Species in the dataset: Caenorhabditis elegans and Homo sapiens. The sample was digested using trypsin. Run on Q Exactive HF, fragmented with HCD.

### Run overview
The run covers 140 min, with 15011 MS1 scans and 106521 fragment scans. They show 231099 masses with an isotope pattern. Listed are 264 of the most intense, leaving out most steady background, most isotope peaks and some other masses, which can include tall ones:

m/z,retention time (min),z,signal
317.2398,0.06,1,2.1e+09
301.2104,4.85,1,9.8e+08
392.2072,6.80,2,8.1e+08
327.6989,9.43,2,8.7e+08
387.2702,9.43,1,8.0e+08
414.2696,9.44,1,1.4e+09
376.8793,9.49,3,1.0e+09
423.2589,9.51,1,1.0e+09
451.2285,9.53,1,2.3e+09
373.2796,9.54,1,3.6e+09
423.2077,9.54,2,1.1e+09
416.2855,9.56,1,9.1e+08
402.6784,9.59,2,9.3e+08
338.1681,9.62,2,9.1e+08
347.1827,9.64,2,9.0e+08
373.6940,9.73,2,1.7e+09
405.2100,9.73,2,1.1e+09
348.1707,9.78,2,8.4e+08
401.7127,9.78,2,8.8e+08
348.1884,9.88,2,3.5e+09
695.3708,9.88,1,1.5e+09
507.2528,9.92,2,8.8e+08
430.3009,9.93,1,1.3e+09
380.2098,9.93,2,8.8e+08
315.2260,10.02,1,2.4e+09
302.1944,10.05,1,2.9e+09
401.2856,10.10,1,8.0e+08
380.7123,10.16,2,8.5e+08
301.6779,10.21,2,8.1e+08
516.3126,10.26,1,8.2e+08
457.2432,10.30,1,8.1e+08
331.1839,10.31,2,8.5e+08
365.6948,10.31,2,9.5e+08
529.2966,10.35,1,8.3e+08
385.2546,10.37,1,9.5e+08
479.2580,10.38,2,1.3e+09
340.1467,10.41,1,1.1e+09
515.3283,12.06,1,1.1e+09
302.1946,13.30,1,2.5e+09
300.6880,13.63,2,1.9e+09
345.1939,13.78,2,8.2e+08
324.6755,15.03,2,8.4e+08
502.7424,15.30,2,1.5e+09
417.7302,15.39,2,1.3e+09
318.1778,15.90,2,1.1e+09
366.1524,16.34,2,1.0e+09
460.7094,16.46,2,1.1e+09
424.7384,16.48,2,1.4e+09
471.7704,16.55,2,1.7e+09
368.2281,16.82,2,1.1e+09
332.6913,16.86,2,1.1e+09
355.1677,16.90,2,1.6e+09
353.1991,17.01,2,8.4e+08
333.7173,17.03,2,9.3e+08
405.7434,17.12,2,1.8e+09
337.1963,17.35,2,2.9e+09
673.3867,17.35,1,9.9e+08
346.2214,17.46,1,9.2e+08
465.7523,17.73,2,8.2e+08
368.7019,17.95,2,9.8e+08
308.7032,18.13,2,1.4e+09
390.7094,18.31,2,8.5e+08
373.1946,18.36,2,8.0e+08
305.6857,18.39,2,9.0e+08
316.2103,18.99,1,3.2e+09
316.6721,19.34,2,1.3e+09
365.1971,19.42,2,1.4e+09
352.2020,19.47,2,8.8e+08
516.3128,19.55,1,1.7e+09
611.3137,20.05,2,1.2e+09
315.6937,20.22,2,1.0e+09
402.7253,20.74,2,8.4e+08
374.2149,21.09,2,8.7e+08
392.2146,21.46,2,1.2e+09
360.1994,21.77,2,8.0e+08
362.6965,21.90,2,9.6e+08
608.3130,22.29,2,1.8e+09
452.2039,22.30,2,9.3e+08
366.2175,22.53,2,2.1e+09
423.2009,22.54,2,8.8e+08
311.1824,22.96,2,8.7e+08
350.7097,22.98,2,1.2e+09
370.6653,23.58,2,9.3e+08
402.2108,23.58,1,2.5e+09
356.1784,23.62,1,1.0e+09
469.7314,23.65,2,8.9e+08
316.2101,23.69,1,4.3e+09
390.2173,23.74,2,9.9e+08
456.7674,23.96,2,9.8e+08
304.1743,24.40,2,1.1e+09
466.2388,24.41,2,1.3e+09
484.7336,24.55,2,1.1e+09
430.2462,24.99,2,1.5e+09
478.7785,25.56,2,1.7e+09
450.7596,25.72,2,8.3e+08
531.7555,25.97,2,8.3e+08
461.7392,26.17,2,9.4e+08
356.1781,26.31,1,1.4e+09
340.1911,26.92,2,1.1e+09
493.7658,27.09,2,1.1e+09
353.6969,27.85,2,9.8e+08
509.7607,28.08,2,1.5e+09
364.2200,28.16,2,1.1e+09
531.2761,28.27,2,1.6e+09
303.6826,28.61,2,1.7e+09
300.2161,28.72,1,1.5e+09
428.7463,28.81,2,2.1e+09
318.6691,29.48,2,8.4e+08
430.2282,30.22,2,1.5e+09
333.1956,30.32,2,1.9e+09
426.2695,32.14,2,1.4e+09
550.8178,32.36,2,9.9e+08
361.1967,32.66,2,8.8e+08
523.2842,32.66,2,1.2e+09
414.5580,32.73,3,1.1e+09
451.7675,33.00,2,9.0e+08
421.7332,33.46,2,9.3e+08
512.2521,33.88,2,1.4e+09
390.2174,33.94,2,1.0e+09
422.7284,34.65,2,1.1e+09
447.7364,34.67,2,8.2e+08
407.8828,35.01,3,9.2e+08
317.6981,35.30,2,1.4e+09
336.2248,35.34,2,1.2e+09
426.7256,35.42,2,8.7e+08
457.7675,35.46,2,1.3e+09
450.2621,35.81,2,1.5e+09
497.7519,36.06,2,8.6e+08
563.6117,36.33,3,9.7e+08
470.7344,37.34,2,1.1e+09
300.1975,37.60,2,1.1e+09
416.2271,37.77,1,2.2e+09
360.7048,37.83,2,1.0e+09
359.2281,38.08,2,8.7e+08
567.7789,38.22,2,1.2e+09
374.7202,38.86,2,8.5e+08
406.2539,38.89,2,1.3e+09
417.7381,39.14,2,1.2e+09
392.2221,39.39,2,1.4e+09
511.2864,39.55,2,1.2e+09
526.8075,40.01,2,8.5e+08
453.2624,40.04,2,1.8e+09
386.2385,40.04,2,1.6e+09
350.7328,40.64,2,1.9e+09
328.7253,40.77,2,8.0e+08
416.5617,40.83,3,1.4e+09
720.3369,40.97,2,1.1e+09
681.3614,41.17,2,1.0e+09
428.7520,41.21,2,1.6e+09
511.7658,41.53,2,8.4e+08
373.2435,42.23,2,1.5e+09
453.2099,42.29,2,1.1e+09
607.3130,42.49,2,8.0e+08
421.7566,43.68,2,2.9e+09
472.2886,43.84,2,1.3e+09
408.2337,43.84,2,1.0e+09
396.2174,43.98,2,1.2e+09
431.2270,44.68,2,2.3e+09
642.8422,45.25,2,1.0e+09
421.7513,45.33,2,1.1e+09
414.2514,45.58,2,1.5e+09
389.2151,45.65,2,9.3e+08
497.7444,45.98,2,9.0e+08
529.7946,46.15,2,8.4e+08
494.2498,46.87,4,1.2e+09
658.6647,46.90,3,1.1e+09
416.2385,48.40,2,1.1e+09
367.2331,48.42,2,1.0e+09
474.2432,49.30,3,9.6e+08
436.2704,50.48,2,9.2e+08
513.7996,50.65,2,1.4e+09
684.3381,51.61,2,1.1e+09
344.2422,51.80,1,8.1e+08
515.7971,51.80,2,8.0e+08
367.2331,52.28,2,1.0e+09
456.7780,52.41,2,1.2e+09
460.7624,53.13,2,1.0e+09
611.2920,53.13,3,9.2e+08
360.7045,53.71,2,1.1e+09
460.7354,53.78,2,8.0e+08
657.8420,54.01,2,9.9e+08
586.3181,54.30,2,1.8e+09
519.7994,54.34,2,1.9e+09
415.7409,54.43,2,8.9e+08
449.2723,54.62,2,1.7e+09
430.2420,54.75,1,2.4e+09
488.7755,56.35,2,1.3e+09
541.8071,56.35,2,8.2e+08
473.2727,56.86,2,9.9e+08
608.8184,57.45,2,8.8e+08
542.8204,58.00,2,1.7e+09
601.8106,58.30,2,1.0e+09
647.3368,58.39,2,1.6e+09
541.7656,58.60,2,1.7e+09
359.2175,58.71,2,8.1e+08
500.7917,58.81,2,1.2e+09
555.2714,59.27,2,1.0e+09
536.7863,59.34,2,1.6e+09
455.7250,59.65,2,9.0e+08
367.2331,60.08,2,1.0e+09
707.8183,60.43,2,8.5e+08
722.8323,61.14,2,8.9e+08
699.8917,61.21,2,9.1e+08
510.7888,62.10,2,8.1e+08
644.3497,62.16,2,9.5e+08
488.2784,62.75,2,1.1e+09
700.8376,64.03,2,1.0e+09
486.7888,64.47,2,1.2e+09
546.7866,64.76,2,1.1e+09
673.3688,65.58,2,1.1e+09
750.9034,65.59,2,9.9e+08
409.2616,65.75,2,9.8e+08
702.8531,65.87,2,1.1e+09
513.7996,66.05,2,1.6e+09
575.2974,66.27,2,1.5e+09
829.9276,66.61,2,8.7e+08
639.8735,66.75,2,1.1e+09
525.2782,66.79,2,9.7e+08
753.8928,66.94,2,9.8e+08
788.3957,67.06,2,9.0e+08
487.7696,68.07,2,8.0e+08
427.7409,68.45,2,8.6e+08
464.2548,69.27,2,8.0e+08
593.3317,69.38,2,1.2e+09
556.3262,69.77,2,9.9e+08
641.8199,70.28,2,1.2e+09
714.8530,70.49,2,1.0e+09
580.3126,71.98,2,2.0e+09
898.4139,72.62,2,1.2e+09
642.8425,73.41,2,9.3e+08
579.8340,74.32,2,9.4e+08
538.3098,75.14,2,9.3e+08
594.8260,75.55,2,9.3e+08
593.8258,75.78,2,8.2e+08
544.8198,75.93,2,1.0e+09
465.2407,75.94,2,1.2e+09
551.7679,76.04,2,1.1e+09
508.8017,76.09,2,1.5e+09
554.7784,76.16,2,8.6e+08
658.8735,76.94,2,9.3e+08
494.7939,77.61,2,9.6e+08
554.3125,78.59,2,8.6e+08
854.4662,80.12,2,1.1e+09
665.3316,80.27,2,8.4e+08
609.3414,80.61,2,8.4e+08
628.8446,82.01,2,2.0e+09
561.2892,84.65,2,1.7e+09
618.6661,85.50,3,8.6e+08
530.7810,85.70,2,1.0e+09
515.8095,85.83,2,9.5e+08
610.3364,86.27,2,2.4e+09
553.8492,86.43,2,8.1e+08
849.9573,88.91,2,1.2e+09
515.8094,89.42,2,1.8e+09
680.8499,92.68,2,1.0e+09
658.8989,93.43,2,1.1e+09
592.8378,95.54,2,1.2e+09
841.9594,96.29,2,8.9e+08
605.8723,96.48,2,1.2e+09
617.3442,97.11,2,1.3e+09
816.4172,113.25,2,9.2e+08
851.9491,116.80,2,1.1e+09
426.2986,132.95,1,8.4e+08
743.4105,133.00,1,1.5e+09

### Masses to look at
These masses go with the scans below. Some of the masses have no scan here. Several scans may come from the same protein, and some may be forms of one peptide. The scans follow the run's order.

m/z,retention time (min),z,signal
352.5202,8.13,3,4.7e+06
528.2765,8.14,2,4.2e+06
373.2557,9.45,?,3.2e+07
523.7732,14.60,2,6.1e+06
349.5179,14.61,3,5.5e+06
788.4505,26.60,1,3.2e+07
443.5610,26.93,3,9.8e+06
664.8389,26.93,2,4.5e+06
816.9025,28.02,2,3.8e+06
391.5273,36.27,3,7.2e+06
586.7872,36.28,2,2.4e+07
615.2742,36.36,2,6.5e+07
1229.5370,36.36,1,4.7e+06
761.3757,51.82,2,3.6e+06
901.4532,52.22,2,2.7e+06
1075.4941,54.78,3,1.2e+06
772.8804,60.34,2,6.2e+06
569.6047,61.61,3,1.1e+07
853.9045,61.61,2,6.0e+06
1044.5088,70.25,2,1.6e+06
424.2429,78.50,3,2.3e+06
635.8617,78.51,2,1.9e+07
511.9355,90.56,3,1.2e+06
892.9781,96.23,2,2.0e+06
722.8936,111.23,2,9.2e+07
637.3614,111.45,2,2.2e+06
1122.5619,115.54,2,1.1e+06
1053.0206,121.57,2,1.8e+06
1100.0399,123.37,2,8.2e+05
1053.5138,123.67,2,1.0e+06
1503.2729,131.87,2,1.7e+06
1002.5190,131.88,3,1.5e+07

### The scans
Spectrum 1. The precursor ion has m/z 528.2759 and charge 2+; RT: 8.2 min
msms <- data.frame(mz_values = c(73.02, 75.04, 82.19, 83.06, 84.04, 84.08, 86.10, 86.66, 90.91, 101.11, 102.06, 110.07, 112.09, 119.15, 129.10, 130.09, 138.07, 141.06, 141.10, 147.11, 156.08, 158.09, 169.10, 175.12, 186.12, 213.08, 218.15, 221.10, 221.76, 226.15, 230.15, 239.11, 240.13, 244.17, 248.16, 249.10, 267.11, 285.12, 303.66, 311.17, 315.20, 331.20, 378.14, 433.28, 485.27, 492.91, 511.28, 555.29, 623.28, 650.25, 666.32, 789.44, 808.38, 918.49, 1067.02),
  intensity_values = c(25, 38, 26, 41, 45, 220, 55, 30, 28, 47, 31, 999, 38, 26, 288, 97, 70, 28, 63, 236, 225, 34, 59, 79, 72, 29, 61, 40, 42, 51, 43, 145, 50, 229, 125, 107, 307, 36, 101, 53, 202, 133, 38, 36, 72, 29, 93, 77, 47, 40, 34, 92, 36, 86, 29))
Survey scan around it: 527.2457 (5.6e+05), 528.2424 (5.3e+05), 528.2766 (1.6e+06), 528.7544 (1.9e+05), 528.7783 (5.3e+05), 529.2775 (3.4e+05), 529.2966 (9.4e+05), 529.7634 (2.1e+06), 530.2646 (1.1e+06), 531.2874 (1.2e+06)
Assignment: HEENLK(cam)TK - 90%
Fragment ions:
84.04 immonium E-H2O
84.08 immonium K-NH3
86.10 immonium L/I
101.11 immonium K
102.06 immonium E
110.07 immonium H
129.10 y1-H2O
130.09 y1-NH3
147.11 y1
230.15 y2-H2O
239.11 a2
248.16 y2
249.10 b2-H2O
267.11 b2
378.14 b3-H2O
433.28 y3
623.28 b5
789.44 y6
918.49 y7

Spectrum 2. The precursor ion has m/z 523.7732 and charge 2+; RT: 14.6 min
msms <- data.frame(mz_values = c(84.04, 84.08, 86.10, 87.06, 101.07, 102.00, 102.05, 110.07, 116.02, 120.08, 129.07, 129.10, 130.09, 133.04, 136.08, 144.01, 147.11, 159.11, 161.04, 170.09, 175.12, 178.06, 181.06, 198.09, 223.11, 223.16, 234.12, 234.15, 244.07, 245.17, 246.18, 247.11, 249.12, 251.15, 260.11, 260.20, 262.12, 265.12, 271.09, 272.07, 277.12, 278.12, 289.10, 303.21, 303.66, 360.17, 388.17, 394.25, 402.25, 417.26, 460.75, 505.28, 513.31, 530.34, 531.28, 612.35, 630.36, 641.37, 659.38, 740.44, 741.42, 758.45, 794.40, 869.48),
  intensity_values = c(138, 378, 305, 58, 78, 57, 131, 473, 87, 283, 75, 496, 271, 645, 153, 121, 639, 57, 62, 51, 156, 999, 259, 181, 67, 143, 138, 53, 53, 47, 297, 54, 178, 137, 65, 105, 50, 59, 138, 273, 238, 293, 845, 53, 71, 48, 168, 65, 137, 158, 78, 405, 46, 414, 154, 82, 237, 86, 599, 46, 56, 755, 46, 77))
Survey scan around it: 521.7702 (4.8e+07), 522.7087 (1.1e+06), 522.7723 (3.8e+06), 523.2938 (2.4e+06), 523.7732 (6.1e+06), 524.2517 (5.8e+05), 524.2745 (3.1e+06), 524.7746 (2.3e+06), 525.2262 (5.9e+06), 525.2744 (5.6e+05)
Assignment: C(cam)QVELNRK - 99%
Fragment ions:
84.04 immonium E-H2O
84.08 immonium K-NH3
86.10 immonium L/I
87.06 immonium N
101.07 immonium Q
102.05 immonium E
129.10 y1-H2O
130.09 y1-NH3
133.04 a1
147.11 y1
271.09 b2-H2O
272.07 b2-NH3
289.10 b2
303.21 y2
360.17 a3
388.17 b3
417.26 y3
513.31 y4-NH3
530.34 y4
641.37 y5-H2O
659.38 y5
740.44 y6-H2O
741.42 y6-NH3
758.45 y6
869.48 y7-NH3

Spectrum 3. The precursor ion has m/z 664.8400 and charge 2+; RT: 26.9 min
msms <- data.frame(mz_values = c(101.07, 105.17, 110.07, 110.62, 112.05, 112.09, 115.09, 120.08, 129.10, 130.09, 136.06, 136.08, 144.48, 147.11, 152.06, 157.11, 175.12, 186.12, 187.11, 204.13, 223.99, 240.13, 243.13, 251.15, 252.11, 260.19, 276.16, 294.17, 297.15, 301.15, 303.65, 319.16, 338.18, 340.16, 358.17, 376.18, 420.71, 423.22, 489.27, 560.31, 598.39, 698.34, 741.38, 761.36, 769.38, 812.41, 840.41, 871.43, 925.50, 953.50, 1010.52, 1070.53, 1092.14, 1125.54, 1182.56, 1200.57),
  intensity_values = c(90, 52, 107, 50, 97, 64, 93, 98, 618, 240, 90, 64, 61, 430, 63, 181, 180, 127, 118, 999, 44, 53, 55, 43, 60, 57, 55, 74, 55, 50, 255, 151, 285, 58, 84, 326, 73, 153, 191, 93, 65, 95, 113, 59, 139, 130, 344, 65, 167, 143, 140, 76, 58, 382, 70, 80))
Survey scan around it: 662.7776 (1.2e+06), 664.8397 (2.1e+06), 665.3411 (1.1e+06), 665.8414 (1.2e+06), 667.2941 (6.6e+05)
Assignment: RHEGFAAALGDGK - 99%
Fragment ions:
110.07 immonium H
112.09 immonium R-NH3
120.08 immonium F
129.10 y1-H2O
130.09 y1-NH3
147.11 y1
186.12 y2-H2O
187.11 y2-NH3
204.13 y2
276.16 b2-H2O
294.17 b2
301.15 y3-H2O
319.16 y3
358.17 y4-H2O
376.18 y4
420.71 b8^2
423.22 b3
489.27 y5
560.31 y6
698.34 b6
741.38 a7
769.38 b7
812.41 a8
840.41 b8
925.50 a9
953.50 b9
1010.52 b10
1125.54 b11
1182.56 b12

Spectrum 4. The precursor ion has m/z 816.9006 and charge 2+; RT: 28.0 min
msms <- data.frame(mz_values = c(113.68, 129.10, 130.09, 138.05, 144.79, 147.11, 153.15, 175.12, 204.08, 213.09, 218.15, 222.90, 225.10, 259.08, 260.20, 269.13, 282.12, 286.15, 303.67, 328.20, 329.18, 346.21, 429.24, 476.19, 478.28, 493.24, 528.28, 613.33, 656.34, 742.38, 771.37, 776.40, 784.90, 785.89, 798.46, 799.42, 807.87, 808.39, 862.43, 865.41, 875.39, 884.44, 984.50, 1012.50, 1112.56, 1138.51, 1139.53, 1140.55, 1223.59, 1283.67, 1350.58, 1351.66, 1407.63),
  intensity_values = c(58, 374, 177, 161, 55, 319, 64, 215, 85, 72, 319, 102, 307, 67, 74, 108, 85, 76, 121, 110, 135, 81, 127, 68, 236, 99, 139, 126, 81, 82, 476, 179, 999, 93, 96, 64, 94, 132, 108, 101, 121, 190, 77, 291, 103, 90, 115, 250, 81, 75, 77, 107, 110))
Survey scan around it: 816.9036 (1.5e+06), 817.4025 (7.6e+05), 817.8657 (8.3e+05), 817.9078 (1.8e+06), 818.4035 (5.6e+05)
Assignment: ERLEQDLQQM(ox)QAK - 99%
Fragment ions:
129.10 y1-H2O
130.09 y1-NH3
147.11 y1
218.15 y2
269.13 b2-NH3
286.15 b2
328.20 y3-H2O
329.18 y3-NH3
346.21 y3
429.24 y4-CH4SO
493.24 y4
528.28 b4
656.34 b5
771.37 b6
784.90 parent-CH4SO^2
808.39 parent-NH3^2
884.44 b7
984.50 a8
1012.50 b8
1112.56 a9
1140.55 b9
1351.66 b11-CH4SO

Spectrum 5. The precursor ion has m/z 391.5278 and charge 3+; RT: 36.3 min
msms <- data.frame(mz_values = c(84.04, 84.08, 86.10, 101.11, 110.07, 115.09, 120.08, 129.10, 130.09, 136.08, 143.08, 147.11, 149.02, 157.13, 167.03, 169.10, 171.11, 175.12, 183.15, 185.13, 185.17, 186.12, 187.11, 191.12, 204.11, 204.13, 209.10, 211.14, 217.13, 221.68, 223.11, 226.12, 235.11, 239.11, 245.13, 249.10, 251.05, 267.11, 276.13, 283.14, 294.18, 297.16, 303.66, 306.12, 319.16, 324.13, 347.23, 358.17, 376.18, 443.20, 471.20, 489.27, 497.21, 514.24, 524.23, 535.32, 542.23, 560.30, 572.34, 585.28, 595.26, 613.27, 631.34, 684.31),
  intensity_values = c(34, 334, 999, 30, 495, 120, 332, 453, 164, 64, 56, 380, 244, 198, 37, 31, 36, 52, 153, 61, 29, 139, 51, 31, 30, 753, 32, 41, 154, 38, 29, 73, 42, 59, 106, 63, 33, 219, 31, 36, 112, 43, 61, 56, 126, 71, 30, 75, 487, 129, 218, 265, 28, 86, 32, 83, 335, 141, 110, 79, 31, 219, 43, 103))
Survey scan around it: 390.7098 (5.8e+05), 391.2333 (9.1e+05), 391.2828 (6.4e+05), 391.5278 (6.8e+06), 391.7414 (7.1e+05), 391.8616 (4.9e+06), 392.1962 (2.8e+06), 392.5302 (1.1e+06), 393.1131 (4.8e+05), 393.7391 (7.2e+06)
Relative to scan 3, the neutral mass is about 156.10 Da lighter. Shared peaks include scan 3's y1, y2, y3, y4, y5 and y6. Moved by the same mass: that scan's b3 to 267.11 (b2 here), b6 to 542.23 (b5 here), b7 to 613.27 (b6 here), b8 to 684.31 (b7 here).
Assignment: HEGFAAALGDGK - 99%
Fragment ions:
84.04 immonium E-H2O
84.08 immonium K-NH3
86.10 immonium L/I
101.11 immonium K
110.07 immonium H
115.09 int. AA-CO
120.08 immonium F
129.10 y1-H2O
130.09 y1-NH3
143.08 int. AA
147.11 y1
157.13 int. AL-CO
171.11 int. LG
185.13 int. AL
186.12 y2-H2O
187.11 y2-NH3
204.13 y2
239.11 a2
249.10 b2-H2O
267.11 b2
276.13 int. GFA
306.12 b3-H2O
319.16 y3
324.13 b3
358.17 y4-H2O
376.18 y4
443.20 a4
471.20 b4
489.27 y5
514.24 a5
524.23 b5-H2O
542.23 b5
560.30 y6
585.28 a6
595.26 b6-H2O
613.27 b6
631.34 y7
684.31 b7

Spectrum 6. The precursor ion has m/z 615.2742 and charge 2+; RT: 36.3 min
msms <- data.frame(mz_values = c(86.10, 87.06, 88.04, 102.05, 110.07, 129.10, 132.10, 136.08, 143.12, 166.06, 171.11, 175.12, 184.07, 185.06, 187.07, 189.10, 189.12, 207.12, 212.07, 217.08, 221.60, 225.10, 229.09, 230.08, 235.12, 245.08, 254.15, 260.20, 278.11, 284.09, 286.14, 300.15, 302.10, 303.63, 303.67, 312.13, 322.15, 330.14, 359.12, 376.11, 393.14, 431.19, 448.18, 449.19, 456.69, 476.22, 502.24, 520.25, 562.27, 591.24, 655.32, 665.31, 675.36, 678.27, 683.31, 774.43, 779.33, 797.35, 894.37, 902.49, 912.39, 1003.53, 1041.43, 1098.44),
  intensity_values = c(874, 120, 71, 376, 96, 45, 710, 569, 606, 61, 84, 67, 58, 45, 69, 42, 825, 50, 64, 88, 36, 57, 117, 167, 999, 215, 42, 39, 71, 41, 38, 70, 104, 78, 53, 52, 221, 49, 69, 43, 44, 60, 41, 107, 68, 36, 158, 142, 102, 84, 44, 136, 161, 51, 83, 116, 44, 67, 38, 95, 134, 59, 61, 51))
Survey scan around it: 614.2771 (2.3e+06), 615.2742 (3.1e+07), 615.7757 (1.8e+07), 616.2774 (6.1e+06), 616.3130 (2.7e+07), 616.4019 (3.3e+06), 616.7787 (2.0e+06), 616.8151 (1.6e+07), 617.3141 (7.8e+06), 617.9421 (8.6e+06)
Assignment: PHSPTYNDEGL - 99%
Fragment ions:
86.10 immonium L/I
87.06 immonium N
88.04 immonium D
102.05 immonium E
110.07 immonium H
132.10 y1
136.08 immonium Y
171.11 y2-H2O
187.07 int. EG
189.12 y2
207.12 a2
217.08 int. DE-CO
225.10 int. HS
230.08 int. ND
235.12 b2
245.08 int. DE
278.11 int. YN
284.09 int. DEG-H2O
286.14 int. SPT
300.15 y3-H2O
302.10 int. DEG
322.15 b3
359.12 int. NDE
393.14 int. YND
448.18 b8-NH3^2
456.69 b8^2
502.24 b5-H2O
520.25 b5
591.24 int. PTYND
655.32 a6
665.31 b6-H2O
683.31 b6
797.35 b7
894.37 b8-H2O
912.39 b8
1041.43 b9
1098.44 b10

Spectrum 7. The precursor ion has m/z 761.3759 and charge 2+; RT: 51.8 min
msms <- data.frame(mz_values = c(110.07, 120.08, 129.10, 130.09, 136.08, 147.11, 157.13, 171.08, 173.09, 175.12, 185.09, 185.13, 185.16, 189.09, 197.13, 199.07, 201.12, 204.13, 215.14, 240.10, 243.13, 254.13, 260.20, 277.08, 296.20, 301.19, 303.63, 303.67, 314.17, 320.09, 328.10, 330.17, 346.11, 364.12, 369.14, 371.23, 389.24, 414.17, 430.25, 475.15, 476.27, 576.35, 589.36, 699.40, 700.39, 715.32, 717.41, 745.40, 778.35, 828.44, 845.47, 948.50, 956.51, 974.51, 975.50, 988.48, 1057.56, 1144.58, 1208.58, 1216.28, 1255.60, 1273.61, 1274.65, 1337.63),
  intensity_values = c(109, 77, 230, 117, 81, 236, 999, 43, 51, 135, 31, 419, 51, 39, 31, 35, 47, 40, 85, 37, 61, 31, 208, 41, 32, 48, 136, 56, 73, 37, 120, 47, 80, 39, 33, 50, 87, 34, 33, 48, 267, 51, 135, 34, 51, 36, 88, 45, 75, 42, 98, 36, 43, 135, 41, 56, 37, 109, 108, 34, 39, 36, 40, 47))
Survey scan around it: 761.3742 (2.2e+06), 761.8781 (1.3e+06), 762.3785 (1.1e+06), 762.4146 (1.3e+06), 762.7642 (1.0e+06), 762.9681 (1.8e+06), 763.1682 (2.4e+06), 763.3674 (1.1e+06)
Assignment: AIESM(ox)EQQLSELK - 99%
Fragment ions:
129.10 y1-H2O
130.09 y1-NH3
147.11 y1
157.13 a2
185.13 b2
201.12 int. LS
215.14 int. IE-CO
243.13 int. IE
260.20 y2
277.08 int. M(ox)E
314.17 b3
330.17 int. IES
346.11 int. ESM(ox)-H2O
364.12 int. ESM(ox)
371.23 y3-H2O
389.24 y3
476.27 y4
589.36 y5
699.40 y6-H2O
700.39 y6-NH3
717.41 y6
828.44 y7-NH3
845.47 y7
956.51 y8-H2O
974.51 y8
1057.56 y9-CH4SO
1144.58 y10-CH4SO
1208.58 y10
1337.63 y11

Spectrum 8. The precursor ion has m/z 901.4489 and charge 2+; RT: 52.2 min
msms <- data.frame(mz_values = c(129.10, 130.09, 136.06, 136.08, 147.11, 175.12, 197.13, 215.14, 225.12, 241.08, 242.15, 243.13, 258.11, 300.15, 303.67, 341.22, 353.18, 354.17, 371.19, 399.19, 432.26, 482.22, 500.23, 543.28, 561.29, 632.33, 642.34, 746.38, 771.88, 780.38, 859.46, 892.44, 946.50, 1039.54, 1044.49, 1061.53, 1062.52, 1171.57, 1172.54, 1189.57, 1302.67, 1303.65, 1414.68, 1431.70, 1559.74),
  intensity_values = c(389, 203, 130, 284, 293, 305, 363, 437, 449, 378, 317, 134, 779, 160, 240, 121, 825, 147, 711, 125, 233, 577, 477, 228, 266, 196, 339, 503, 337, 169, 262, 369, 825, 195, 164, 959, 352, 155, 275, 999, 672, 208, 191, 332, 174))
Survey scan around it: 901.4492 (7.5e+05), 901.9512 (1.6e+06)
Assignment: ELQELQDSLNAEREK - 99%
Fragment ions:
129.10 y1-H2O
130.09 y1-NH3
147.11 y1
215.14 a2
225.12 b2-H2O
242.15 int. LQ
243.13 b2
258.11 int. QE
353.18 b3-H2O
354.17 b3-NH3
371.19 b3
432.26 y3
482.22 b4-H2O
500.23 b4
543.28 y4-H2O
561.29 y4
632.33 y5
746.38 y6
771.88 y13-NH3^2
780.38 y13^2
859.46 y7
892.44 parent-H2O^2
946.50 y8
1044.49 y9-NH3
1061.53 y9
1171.57 y10-H2O
1172.54 y10-NH3
1189.57 y10
1302.67 y11
1414.68 y12-NH3
1431.70 y12
1559.74 y13

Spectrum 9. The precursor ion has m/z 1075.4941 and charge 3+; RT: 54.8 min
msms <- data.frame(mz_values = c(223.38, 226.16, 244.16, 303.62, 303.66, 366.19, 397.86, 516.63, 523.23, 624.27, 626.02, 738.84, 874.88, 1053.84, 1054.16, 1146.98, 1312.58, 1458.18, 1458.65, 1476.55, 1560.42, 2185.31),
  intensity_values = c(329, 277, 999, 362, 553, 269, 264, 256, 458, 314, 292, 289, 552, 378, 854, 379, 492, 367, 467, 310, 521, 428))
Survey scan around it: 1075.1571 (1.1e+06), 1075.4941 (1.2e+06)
Assignment: RTREEEEDSTIEASDQVSDDTVEM(ox)PLPK via the M+2 peak - 60%
Fragment ions:
226.16 y2-H2O
244.16 y2
523.23 b8^2
874.88 b15^2
1146.98 b20^2
1458.65 b12-NH3

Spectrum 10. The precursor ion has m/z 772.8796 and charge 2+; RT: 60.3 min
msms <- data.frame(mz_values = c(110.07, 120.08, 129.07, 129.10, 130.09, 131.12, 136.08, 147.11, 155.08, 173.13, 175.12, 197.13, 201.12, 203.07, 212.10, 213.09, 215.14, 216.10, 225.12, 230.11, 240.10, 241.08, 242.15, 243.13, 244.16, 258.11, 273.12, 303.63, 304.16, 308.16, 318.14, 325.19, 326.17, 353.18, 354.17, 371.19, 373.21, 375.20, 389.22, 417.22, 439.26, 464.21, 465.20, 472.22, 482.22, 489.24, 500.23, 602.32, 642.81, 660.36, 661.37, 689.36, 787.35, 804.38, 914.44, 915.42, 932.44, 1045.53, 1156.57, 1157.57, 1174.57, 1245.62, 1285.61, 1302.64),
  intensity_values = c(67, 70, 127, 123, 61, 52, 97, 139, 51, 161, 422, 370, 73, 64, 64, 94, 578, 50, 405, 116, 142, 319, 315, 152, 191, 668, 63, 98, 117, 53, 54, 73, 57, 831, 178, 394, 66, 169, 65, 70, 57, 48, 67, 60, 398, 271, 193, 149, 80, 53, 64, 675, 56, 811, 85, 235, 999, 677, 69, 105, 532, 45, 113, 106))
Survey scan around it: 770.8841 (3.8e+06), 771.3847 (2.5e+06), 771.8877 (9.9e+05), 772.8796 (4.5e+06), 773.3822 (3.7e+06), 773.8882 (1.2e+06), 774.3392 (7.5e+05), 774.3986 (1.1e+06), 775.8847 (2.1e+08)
Against scan 8, this peptide measures about 257.14 Da lighter. Shared peaks include scan 8's b2, b3 and b4. Shifted by that mass: scan 8's y3 to 175.12 (y1 here), y4 to 304.16 (y2 here), y5 to 375.20 (y3 here), y6 to 489.24 (y4 here), y7 to 602.32 (y5 here).
Assignment: ELQELQDSLNAER - 99%
Fragment ions:
173.13 int. SL-CO
175.12 y1
201.12 int. SL
203.07 int. DS
215.14 a2
225.12 b2-H2O
230.11 int. QE-CO
240.10 int. QE-H2O
242.15 int. LQ
243.13 b2
258.11 int. QE
304.16 y2
353.18 b3-H2O
371.19 b3
375.20 y3
482.22 b4-H2O
489.24 y4
500.23 b4
602.32 y5
642.81 y11-H2O^2
689.36 y6
787.35 y7-NH3
804.38 y7
914.44 y8-H2O
915.42 y8-NH3
932.44 y8
1045.53 y9
1174.57 y10

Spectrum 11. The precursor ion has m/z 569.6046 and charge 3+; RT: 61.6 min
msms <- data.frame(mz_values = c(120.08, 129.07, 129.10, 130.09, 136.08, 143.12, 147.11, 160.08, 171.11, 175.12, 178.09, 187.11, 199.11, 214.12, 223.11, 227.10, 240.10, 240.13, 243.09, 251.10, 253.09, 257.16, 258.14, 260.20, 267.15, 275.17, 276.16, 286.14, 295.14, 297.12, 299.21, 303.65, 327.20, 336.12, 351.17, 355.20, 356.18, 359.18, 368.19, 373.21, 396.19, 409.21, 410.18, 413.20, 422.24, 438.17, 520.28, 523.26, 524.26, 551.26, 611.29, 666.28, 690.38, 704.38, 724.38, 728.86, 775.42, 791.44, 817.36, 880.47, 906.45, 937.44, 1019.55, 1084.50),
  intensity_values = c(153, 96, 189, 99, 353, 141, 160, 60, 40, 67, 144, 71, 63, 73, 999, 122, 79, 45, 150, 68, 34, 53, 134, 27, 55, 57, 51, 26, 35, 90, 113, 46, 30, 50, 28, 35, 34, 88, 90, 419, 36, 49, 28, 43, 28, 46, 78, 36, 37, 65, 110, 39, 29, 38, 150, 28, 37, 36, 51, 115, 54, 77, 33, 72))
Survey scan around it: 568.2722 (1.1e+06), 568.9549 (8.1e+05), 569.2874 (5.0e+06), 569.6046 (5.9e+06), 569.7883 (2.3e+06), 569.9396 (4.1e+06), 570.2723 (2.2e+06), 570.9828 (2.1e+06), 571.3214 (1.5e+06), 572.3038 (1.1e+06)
Assignment: SYGQDHLDTGLFPEK - 99%
Fragment ions:
120.08 immonium F
129.10 y1-H2O
130.09 y1-NH3
136.08 immonium Y
143.12 int. GL-CO
147.11 y1
171.11 int. GL
187.11 y3^2
199.11 int. PE-CO
223.11 a2
227.10 int. PE
251.10 b2
253.09 int. DH
258.14 y2-H2O
276.16 y2
355.20 y3-H2O
356.18 y3-NH3
373.21 y3
438.17 int. GQDH
520.28 y4
690.38 y6
728.86 y13^2
791.44 y7
906.45 y8

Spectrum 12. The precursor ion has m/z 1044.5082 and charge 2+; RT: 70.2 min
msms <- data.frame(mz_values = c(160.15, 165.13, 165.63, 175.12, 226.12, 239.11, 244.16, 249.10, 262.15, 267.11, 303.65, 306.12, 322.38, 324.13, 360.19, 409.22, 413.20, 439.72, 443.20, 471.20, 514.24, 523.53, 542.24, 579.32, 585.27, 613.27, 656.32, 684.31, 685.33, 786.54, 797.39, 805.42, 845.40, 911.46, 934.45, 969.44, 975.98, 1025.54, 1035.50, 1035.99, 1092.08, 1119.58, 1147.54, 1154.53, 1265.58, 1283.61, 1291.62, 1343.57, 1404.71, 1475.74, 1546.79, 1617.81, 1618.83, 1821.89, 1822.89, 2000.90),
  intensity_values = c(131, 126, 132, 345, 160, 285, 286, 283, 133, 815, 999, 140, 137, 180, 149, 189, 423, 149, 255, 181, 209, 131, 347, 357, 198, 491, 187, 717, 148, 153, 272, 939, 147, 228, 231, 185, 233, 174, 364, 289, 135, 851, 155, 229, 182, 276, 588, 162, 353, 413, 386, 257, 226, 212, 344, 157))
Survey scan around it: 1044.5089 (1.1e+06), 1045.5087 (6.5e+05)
Compared with scan 5, this peptide measures about 915.44 Da heavier. The peaks in common include scan 5's b2, b3, b4, b5, b6 and b7. Moved by the same mass: scan 5's y2 to 1119.58 (y10 here), y4 to 1291.62 (y12 here), y5 to 1404.71 (y13 here), y6 to 1475.74 (y14 here), y7 to 1546.79 (y15 here).
Assignment: HEGFAAALGDGKEPEGIFSR - 99%
Fragment ions:
175.12 y1
239.11 a2
249.10 b2-H2O
262.15 y2
267.11 b2
306.12 b3-H2O
324.13 b3
409.22 y3
443.20 a4
471.20 b4
542.24 b5
579.32 y5
585.27 a6
613.27 b6
656.32 a7
684.31 b7
797.39 b8
805.42 y7
911.46 y18^2
934.45 y8
969.44 b10
975.98 y19^2
1035.50 parent-H2O^2
1035.99 parent-NH3^2
1119.58 y10
1265.58 b13-H2O
1283.61 b13
1291.62 y12
1404.71 y13
1475.74 y14
1546.79 y15
1617.81 y16
1821.89 y18
1822.89 y18 iso1

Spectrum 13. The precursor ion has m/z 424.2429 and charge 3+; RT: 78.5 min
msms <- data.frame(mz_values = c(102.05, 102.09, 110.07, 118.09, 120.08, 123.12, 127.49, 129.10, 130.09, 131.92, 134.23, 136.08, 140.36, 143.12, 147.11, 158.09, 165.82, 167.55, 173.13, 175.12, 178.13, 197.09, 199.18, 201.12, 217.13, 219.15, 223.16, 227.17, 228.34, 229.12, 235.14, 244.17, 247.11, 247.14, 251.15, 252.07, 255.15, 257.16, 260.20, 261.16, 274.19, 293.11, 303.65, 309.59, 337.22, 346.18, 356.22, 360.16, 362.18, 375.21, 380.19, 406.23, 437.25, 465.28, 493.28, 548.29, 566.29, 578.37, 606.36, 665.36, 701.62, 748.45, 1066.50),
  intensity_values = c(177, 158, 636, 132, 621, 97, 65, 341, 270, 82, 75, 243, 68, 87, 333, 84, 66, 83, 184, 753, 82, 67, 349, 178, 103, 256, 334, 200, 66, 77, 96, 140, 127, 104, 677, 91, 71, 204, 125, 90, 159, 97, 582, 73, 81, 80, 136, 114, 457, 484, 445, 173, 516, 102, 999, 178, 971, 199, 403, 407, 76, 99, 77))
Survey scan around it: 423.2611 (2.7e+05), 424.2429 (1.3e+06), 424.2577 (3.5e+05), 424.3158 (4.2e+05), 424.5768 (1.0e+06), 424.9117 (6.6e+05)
Assignment: HLELLVEYVR - 99%
Fragment ions:
102.05 immonium E
110.07 immonium H
136.08 immonium Y
158.09 y1-NH3
175.12 y1
199.18 int. LL-CO
201.12 int. VE-CO
223.16 a2
227.17 int. LL
229.12 int. VE
247.14 b4^2
251.15 b2
257.16 y2-NH3
274.19 y2
293.11 int. EY
362.18 b3-H2O
380.19 b3
437.25 y3
465.28 a4
493.28 b4
566.29 y4
578.37 a5
606.36 b5
665.36 y5

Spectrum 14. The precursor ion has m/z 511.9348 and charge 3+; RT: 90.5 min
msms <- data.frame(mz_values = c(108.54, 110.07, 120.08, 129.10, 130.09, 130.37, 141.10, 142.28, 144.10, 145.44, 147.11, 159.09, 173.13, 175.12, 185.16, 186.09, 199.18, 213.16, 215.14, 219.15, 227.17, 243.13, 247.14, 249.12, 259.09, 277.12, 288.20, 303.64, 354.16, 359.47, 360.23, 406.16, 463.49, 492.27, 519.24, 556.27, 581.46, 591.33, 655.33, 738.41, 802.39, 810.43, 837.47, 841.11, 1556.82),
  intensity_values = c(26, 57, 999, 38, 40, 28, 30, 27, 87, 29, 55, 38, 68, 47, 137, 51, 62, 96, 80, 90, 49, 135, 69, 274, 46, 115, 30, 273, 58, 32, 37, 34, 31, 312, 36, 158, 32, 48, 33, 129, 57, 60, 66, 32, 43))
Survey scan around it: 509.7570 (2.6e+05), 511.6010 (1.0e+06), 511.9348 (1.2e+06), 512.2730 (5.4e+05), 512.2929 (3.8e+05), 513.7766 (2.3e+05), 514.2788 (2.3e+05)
Assignment: FEELLVFVPHM(ox)R via the M+1 peak - 85%
Fragment ions:
110.07 immonium H
120.08 immonium F
175.12 y1
185.16 int. LV-CO
199.18 int. LL-CO
213.16 int. LV
215.14 int. EL-CO
219.15 int. VF-CO
227.17 int. LL
243.13 int. EL
247.14 int. VF
249.12 a2
259.09 int. EE
277.12 b2
360.23 int. LVF
406.16 b3
492.27 y4-CH4SO
519.24 b4
556.27 y4
591.33 y5-CH4SO
655.33 y5
738.41 y6-CH4SO
802.39 y6
837.47 y7-CH4SO

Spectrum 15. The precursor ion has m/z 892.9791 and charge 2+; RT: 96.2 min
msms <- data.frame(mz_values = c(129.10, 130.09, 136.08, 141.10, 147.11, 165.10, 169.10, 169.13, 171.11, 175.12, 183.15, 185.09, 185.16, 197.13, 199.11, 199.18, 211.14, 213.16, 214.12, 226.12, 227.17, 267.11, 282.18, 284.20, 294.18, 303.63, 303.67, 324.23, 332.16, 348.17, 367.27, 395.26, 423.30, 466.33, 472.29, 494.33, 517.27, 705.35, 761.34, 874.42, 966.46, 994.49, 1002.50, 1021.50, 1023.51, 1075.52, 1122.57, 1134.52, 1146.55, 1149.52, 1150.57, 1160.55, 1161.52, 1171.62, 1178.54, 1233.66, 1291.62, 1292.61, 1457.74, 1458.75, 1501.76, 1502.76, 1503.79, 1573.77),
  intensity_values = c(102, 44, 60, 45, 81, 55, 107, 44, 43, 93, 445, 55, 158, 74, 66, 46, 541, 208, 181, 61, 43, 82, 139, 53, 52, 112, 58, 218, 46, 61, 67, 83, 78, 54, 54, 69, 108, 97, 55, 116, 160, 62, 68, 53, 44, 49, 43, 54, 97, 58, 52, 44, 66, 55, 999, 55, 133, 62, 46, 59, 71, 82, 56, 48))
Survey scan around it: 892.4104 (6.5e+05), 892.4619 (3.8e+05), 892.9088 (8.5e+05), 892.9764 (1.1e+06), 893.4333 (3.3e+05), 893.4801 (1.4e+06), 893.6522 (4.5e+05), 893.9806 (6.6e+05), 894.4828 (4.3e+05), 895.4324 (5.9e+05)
Assignment: VLAPILPDNFSTPTGSR - 99%
Fragment ions:
175.12 y1
185.16 a2
213.16 b2
282.18 int. LAP
284.20 b3
324.23 int. PIL
395.26 int. LAPI
466.33 a5
494.33 b5
517.27 y5
705.35 y7
966.46 y9
1161.52 y11-NH3
1178.54 y11
1291.62 y12
1501.76 y14
1502.76 y14 iso1

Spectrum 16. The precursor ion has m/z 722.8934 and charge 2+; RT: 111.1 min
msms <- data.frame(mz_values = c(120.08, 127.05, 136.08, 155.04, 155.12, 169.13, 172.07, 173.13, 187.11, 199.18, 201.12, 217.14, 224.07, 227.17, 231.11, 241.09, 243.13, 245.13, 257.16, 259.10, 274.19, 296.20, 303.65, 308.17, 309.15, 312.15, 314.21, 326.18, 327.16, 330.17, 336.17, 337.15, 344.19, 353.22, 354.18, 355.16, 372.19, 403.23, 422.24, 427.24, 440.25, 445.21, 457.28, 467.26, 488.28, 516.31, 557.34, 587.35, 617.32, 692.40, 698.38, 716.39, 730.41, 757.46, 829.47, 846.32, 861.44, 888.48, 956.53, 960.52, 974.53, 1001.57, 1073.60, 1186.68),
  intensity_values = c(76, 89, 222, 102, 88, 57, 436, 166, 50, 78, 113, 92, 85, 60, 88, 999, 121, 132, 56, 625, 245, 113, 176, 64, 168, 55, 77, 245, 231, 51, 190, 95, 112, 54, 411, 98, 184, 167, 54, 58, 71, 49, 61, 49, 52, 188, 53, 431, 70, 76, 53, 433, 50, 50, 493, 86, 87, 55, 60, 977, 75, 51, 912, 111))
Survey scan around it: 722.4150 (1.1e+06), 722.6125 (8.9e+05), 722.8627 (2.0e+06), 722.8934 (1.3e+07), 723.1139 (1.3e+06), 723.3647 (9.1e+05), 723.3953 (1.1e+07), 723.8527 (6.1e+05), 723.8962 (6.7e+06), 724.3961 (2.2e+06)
Assignment: GNSIIMLEALERV - 99%
Fragment ions:
155.04 b2-NH3
172.07 b2
173.13 int. SI-CO
199.18 int. II-CO
201.12 int. SI
217.14 int. IM-CO
227.17 int. II
231.11 a3
241.09 b3-H2O
243.13 int. LE
245.13 int. IM
257.16 y2-NH3
259.10 b3
274.19 y2
296.20 int. SII-H2O
314.21 int. SII
344.19 a4
354.18 b4-H2O
372.19 b4
403.23 y3
445.21 int. MLEA
467.26 b5-H2O
516.31 y4
587.35 y5
698.38 y6-H2O
716.39 y6
829.47 y7
960.52 y8
1073.60 y9
1186.68 y10

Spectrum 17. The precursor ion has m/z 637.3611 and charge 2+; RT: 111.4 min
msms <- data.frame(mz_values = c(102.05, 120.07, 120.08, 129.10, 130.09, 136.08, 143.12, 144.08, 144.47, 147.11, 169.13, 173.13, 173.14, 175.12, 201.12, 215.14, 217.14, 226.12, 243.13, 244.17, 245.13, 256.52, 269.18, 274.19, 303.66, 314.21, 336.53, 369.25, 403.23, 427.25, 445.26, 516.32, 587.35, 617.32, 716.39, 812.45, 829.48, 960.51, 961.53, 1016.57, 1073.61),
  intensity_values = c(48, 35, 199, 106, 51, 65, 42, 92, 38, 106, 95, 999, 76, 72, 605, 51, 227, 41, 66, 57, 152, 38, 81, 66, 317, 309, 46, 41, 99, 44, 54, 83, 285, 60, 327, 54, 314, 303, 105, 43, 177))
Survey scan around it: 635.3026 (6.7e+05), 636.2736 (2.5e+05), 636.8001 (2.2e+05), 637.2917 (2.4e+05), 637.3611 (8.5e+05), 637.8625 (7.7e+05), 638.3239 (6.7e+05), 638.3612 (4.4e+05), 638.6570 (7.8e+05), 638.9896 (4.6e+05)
Against scan 16, the neutral mass is about 171.06 Da lighter. Recurring here: scan 16's y2, y3, y4, y5, y6, y7, y8 and y9. Moved by the same mass: scan 16's b4 to 201.12 (b2 here).
Assignment: SIIMLEALERV - 99%
Fragment ions:
102.05 immonium E
173.13 a2
201.12 b2
215.14 int. LE-CO
217.14 int. IM-CO
243.13 int. LE
245.13 int. IM
274.19 y2
314.21 b3
403.23 y3
516.32 y4
587.35 y5
716.39 y6
812.45 y7-NH3
829.48 y7
960.51 y8
1073.61 y9

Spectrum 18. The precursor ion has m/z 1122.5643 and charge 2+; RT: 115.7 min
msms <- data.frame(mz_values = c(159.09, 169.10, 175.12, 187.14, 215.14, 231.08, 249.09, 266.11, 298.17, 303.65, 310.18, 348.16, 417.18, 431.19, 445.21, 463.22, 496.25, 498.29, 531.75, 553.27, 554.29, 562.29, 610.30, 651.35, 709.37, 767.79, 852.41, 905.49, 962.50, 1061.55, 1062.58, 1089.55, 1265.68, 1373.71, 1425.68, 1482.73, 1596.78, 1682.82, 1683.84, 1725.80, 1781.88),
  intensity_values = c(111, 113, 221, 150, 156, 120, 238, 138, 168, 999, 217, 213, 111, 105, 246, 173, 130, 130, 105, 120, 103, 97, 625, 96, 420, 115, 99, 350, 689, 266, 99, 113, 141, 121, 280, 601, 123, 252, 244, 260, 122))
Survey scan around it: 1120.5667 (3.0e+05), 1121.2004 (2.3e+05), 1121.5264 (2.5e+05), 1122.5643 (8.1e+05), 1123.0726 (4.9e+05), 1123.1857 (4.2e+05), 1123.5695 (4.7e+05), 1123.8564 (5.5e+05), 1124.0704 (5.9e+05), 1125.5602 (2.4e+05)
Assignment: TLTM(ox)VSLGC(cam)GFVGPVVGGWYK - 99%
Fragment ions:
159.09 immonium W
187.14 a2
215.14 b2
231.08 int. TM(ox)-H2O
249.09 int. TM(ox)
298.17 b3-H2O
310.18 y2
348.16 int. TM(ox)V
445.21 b4-H2O
463.22 b4
496.25 y3
498.29 b5-CH4SO
553.27 y4
562.29 b5
610.30 y5
709.37 y6
905.49 y8
962.50 y9
1265.68 y12
1425.68 y13
1482.73 y14
1682.82 y16
1781.88 y17

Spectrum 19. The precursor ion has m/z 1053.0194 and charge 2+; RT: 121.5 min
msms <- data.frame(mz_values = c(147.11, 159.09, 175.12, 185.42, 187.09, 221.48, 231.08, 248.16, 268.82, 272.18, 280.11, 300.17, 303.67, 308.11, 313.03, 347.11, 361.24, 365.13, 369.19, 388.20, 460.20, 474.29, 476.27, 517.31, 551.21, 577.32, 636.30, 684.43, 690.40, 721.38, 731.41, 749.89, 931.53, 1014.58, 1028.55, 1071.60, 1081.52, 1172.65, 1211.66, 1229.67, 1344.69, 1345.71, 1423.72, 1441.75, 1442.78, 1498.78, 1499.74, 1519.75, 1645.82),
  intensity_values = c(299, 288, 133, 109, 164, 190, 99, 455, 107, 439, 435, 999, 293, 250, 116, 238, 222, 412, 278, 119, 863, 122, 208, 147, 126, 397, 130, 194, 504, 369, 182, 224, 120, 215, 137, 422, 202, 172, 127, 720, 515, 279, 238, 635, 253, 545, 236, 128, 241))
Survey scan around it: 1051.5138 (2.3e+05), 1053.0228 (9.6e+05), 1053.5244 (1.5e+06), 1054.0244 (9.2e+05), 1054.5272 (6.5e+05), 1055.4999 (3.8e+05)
Assignment: IWC(cam)FGPDGTGPNILTDITK - 99%
Fragment ions:
147.11 y1
159.09 immonium W
248.16 y2
272.18 a2
280.11 int. C(cam)F-CO
300.17 b2
308.11 int. C(cam)F
347.11 int. WC(cam)
361.24 y3
365.13 int. C(cam)FG
460.20 b3
476.27 y4
551.21 int. WC(cam)FG
577.32 y5
690.40 y6
721.38 y14^2
749.89 y15^2
1014.58 y9
1071.60 y10
1172.65 y11
1211.66 y12-H2O
1229.67 y12
1344.69 y13
1423.72 y14-H2O
1441.75 y14
1498.78 y15
1645.82 y16

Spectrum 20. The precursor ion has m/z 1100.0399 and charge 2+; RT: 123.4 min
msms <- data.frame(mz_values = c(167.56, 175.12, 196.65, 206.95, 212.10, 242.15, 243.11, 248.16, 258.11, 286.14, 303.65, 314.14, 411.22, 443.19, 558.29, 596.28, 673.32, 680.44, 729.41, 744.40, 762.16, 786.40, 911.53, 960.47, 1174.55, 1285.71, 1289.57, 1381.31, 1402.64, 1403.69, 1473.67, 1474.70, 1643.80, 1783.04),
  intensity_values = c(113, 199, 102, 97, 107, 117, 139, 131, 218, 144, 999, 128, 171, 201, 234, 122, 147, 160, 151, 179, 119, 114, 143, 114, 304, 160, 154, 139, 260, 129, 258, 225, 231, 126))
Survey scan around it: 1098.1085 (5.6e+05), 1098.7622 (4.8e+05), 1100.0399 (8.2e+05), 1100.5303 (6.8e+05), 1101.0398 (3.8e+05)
Assignment: ANQELGLALDSWDLDFYTK - 90%
Fragment ions:
242.15 int. GLA
248.16 y2
314.14 b3
411.22 y3
443.19 b4
558.29 y4
596.28 b6-NH3
673.32 y5
786.40 y6
1174.55 y9
1289.57 y10
1402.64 y11
1473.67 y12
1643.80 y14

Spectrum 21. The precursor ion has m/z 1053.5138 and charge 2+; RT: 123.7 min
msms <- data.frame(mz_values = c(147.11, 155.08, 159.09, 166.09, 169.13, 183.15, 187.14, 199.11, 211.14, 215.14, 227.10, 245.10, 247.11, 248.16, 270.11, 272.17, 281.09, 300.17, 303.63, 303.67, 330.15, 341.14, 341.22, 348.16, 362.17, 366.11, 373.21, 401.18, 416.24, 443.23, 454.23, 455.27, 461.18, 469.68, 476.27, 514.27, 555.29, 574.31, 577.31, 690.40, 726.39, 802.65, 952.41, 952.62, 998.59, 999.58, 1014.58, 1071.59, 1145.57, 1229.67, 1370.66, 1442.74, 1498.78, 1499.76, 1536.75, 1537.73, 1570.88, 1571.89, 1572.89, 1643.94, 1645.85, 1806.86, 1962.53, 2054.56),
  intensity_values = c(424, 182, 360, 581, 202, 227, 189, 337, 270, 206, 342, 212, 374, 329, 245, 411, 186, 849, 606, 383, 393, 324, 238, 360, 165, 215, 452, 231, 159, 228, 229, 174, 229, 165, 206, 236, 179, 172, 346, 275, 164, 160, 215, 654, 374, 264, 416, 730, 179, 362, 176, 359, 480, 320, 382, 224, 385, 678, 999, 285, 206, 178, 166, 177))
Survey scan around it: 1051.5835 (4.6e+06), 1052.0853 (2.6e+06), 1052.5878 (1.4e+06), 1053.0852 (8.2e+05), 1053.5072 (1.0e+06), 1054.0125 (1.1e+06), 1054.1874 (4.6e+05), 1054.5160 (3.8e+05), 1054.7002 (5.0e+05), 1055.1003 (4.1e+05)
Assignment: IWC(cam)FGPDGTGPNILTDITK via the M+1 peak - 35%
Fragment ions:
147.11 y1
159.09 immonium W
248.16 y2
270.11 int. GPD
272.17 a2
300.17 b2
341.22 int. NIL
476.27 y4
577.31 y5
690.40 y6
1014.58 y9
1071.59 y10
1229.67 y12
1498.78 y15
1645.85 y16

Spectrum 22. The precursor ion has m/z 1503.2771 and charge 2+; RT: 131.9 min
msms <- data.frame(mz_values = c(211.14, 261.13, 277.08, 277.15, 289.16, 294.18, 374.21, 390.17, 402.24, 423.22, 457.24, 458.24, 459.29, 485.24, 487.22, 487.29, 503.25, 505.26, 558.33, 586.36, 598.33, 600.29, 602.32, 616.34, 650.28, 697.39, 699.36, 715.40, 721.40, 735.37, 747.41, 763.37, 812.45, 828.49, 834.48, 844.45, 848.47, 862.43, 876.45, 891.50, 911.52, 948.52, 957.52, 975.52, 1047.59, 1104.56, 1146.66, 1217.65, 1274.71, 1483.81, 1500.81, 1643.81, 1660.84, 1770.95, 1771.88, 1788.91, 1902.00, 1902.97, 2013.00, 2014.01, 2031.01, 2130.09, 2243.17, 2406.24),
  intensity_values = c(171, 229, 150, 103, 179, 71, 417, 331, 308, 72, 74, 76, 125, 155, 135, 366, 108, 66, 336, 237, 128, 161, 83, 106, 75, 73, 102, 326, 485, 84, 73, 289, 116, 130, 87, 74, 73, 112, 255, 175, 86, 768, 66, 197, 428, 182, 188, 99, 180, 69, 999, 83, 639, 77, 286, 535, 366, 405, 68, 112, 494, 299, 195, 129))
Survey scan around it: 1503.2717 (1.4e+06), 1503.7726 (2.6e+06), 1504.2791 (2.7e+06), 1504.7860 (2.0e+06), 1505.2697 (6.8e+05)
Assignment: LM(ox)EPIYLVEIQC(cam)PEQVVGGIYGVLNR - 99%
Fragment ions:
211.14 int. PI
261.13 b2
277.08 int. M(ox)E
277.15 int. IY
289.16 y2
374.21 int. PIY
390.17 b3
402.24 y3
423.22 b4-CH4SO
487.22 b4
487.29 int. PIYL
503.25 int. EPIY
505.26 int. YLVE
558.33 y5
586.36 int. PIYLV
715.40 int. PIYLVE
721.40 y6
735.37 a6
763.37 b6
812.45 b7-CH4SO
834.48 y7
876.45 b7
891.50 y8
911.52 b8-CH4SO
948.52 y9
975.52 b8
1047.59 y10
1104.56 b9
1146.66 y11
1217.65 b10
1274.71 y12
1500.81 y14
1643.81 y15-NH3
1660.84 y15
1771.88 y16-NH3
1788.91 y16
1902.00 y17
2014.01 y18-NH3
2031.01 y18
2130.09 y19
2243.17 y20
2406.24 y21

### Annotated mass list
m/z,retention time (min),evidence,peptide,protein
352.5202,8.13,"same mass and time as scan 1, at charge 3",HEENLK(cam)TK,RPL35
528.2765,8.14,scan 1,HEENLK(cam)TK,RPL35
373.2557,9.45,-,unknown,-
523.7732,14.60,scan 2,C(cam)QVELNRK,MRPL20
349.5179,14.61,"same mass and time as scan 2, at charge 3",C(cam)QVELNRK,MRPL20
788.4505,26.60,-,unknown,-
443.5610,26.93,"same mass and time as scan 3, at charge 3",RHEGFAAALGDGK,MRPL20
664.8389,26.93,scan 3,RHEGFAAALGDGK,MRPL20
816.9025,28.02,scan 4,ERLEQDLQQM(ox)QAK,TPR
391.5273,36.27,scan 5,HEGFAAALGDGK,MRPL20
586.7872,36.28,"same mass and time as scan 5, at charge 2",HEGFAAALGDGK,MRPL20
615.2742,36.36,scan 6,PHSPTYNDEGL,UQCC1
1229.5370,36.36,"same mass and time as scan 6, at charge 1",PHSPTYNDEGL,UQCC1
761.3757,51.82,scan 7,AIESM(ox)EQQLSELK,TPR
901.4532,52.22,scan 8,ELQELQDSLNAEREK,TPR
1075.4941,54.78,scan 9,RTREEEEDSTIEASDQVSDDTVEM(ox)PLPK via the M+2 peak (uncertain),"TPR, if the peptide is right"
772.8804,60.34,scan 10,ELQELQDSLNAER,TPR
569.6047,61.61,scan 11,SYGQDHLDTGLFPEK,SLC5A6
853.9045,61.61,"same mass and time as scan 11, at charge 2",SYGQDHLDTGLFPEK,SLC5A6
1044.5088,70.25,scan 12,HEGFAAALGDGKEPEGIFSR,MRPL20
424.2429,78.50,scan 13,HLELLVEYVR,UQCC1
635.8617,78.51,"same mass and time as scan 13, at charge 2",HLELLVEYVR,UQCC1
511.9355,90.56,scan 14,FEELLVFVPHM(ox)R via the M+1 peak,B4GALT7
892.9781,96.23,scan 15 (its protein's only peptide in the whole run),VLAPILPDNFSTPTGSR,INCENP (rests on one peptide)
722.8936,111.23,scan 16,GNSIIMLEALERV,SNRPGP15 (or a close relative)
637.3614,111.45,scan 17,SIIMLEALERV,SNRPGP15 (or a close relative)
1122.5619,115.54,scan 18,TLTM(ox)VSLGC(cam)GFVGPVVGGWYK,MPV17
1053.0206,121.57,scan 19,IWC(cam)FGPDGTGPNILTDITK,EEF2
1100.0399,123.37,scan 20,ANQELGLALDSWDLDFYTK,PFAS
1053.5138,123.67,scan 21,IWC(cam)FGPDGTGPNILTDITK via the M+1 peak (only a guess),"EEF2, if the peptide is right"
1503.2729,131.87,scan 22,LM(ox)EPIYLVEIQC(cam)PEQVVGGIYGVLNR,EEF2
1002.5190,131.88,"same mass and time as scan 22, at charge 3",LM(ox)EPIYLVEIQC(cam)PEQVVGGIYGVLNR,EEF2

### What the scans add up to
- Scans 2, 3, 5 and 12: 4 peptides of Large ribosomal subunit protein bL20m (MRPL20, Q9BYC9, Homo sapiens). These scans cover residues 93-100 and 124-144 of its 149 residues.
- Scans 4, 7, 8 and 10: 4 peptides of Nucleoprotein TPR (TPR, P12270, Homo sapiens). These scans cover residues 1025-1037, 1234-1248 and 1284-1296 of its 2363 residues. Scan 9 may belong here too.
- Scans 6 and 13: 2 peptides of Ubiquinol-cytochrome c reductase complex assembly factor 1 (UQCC1, Q9NVA1, Homo sapiens). These scans cover residues 244-253 and 289-299 of its 299 residues.
- Scans 16 and 17: 2 peptides of Putative small nuclear ribonucleoprotein G-like protein 15 (SNRPGP15, A8MWD9, Homo sapiens). These scans cover residues 64-76 of its 76 residues. Each could also come from a close relative.
- Scans 19 and 22: 2 peptides of Elongation factor 2 (EEF2, P13639, Homo sapiens). These scans cover residues 649-667 and 740-765 of its 858 residues. Scan 21 may belong here too.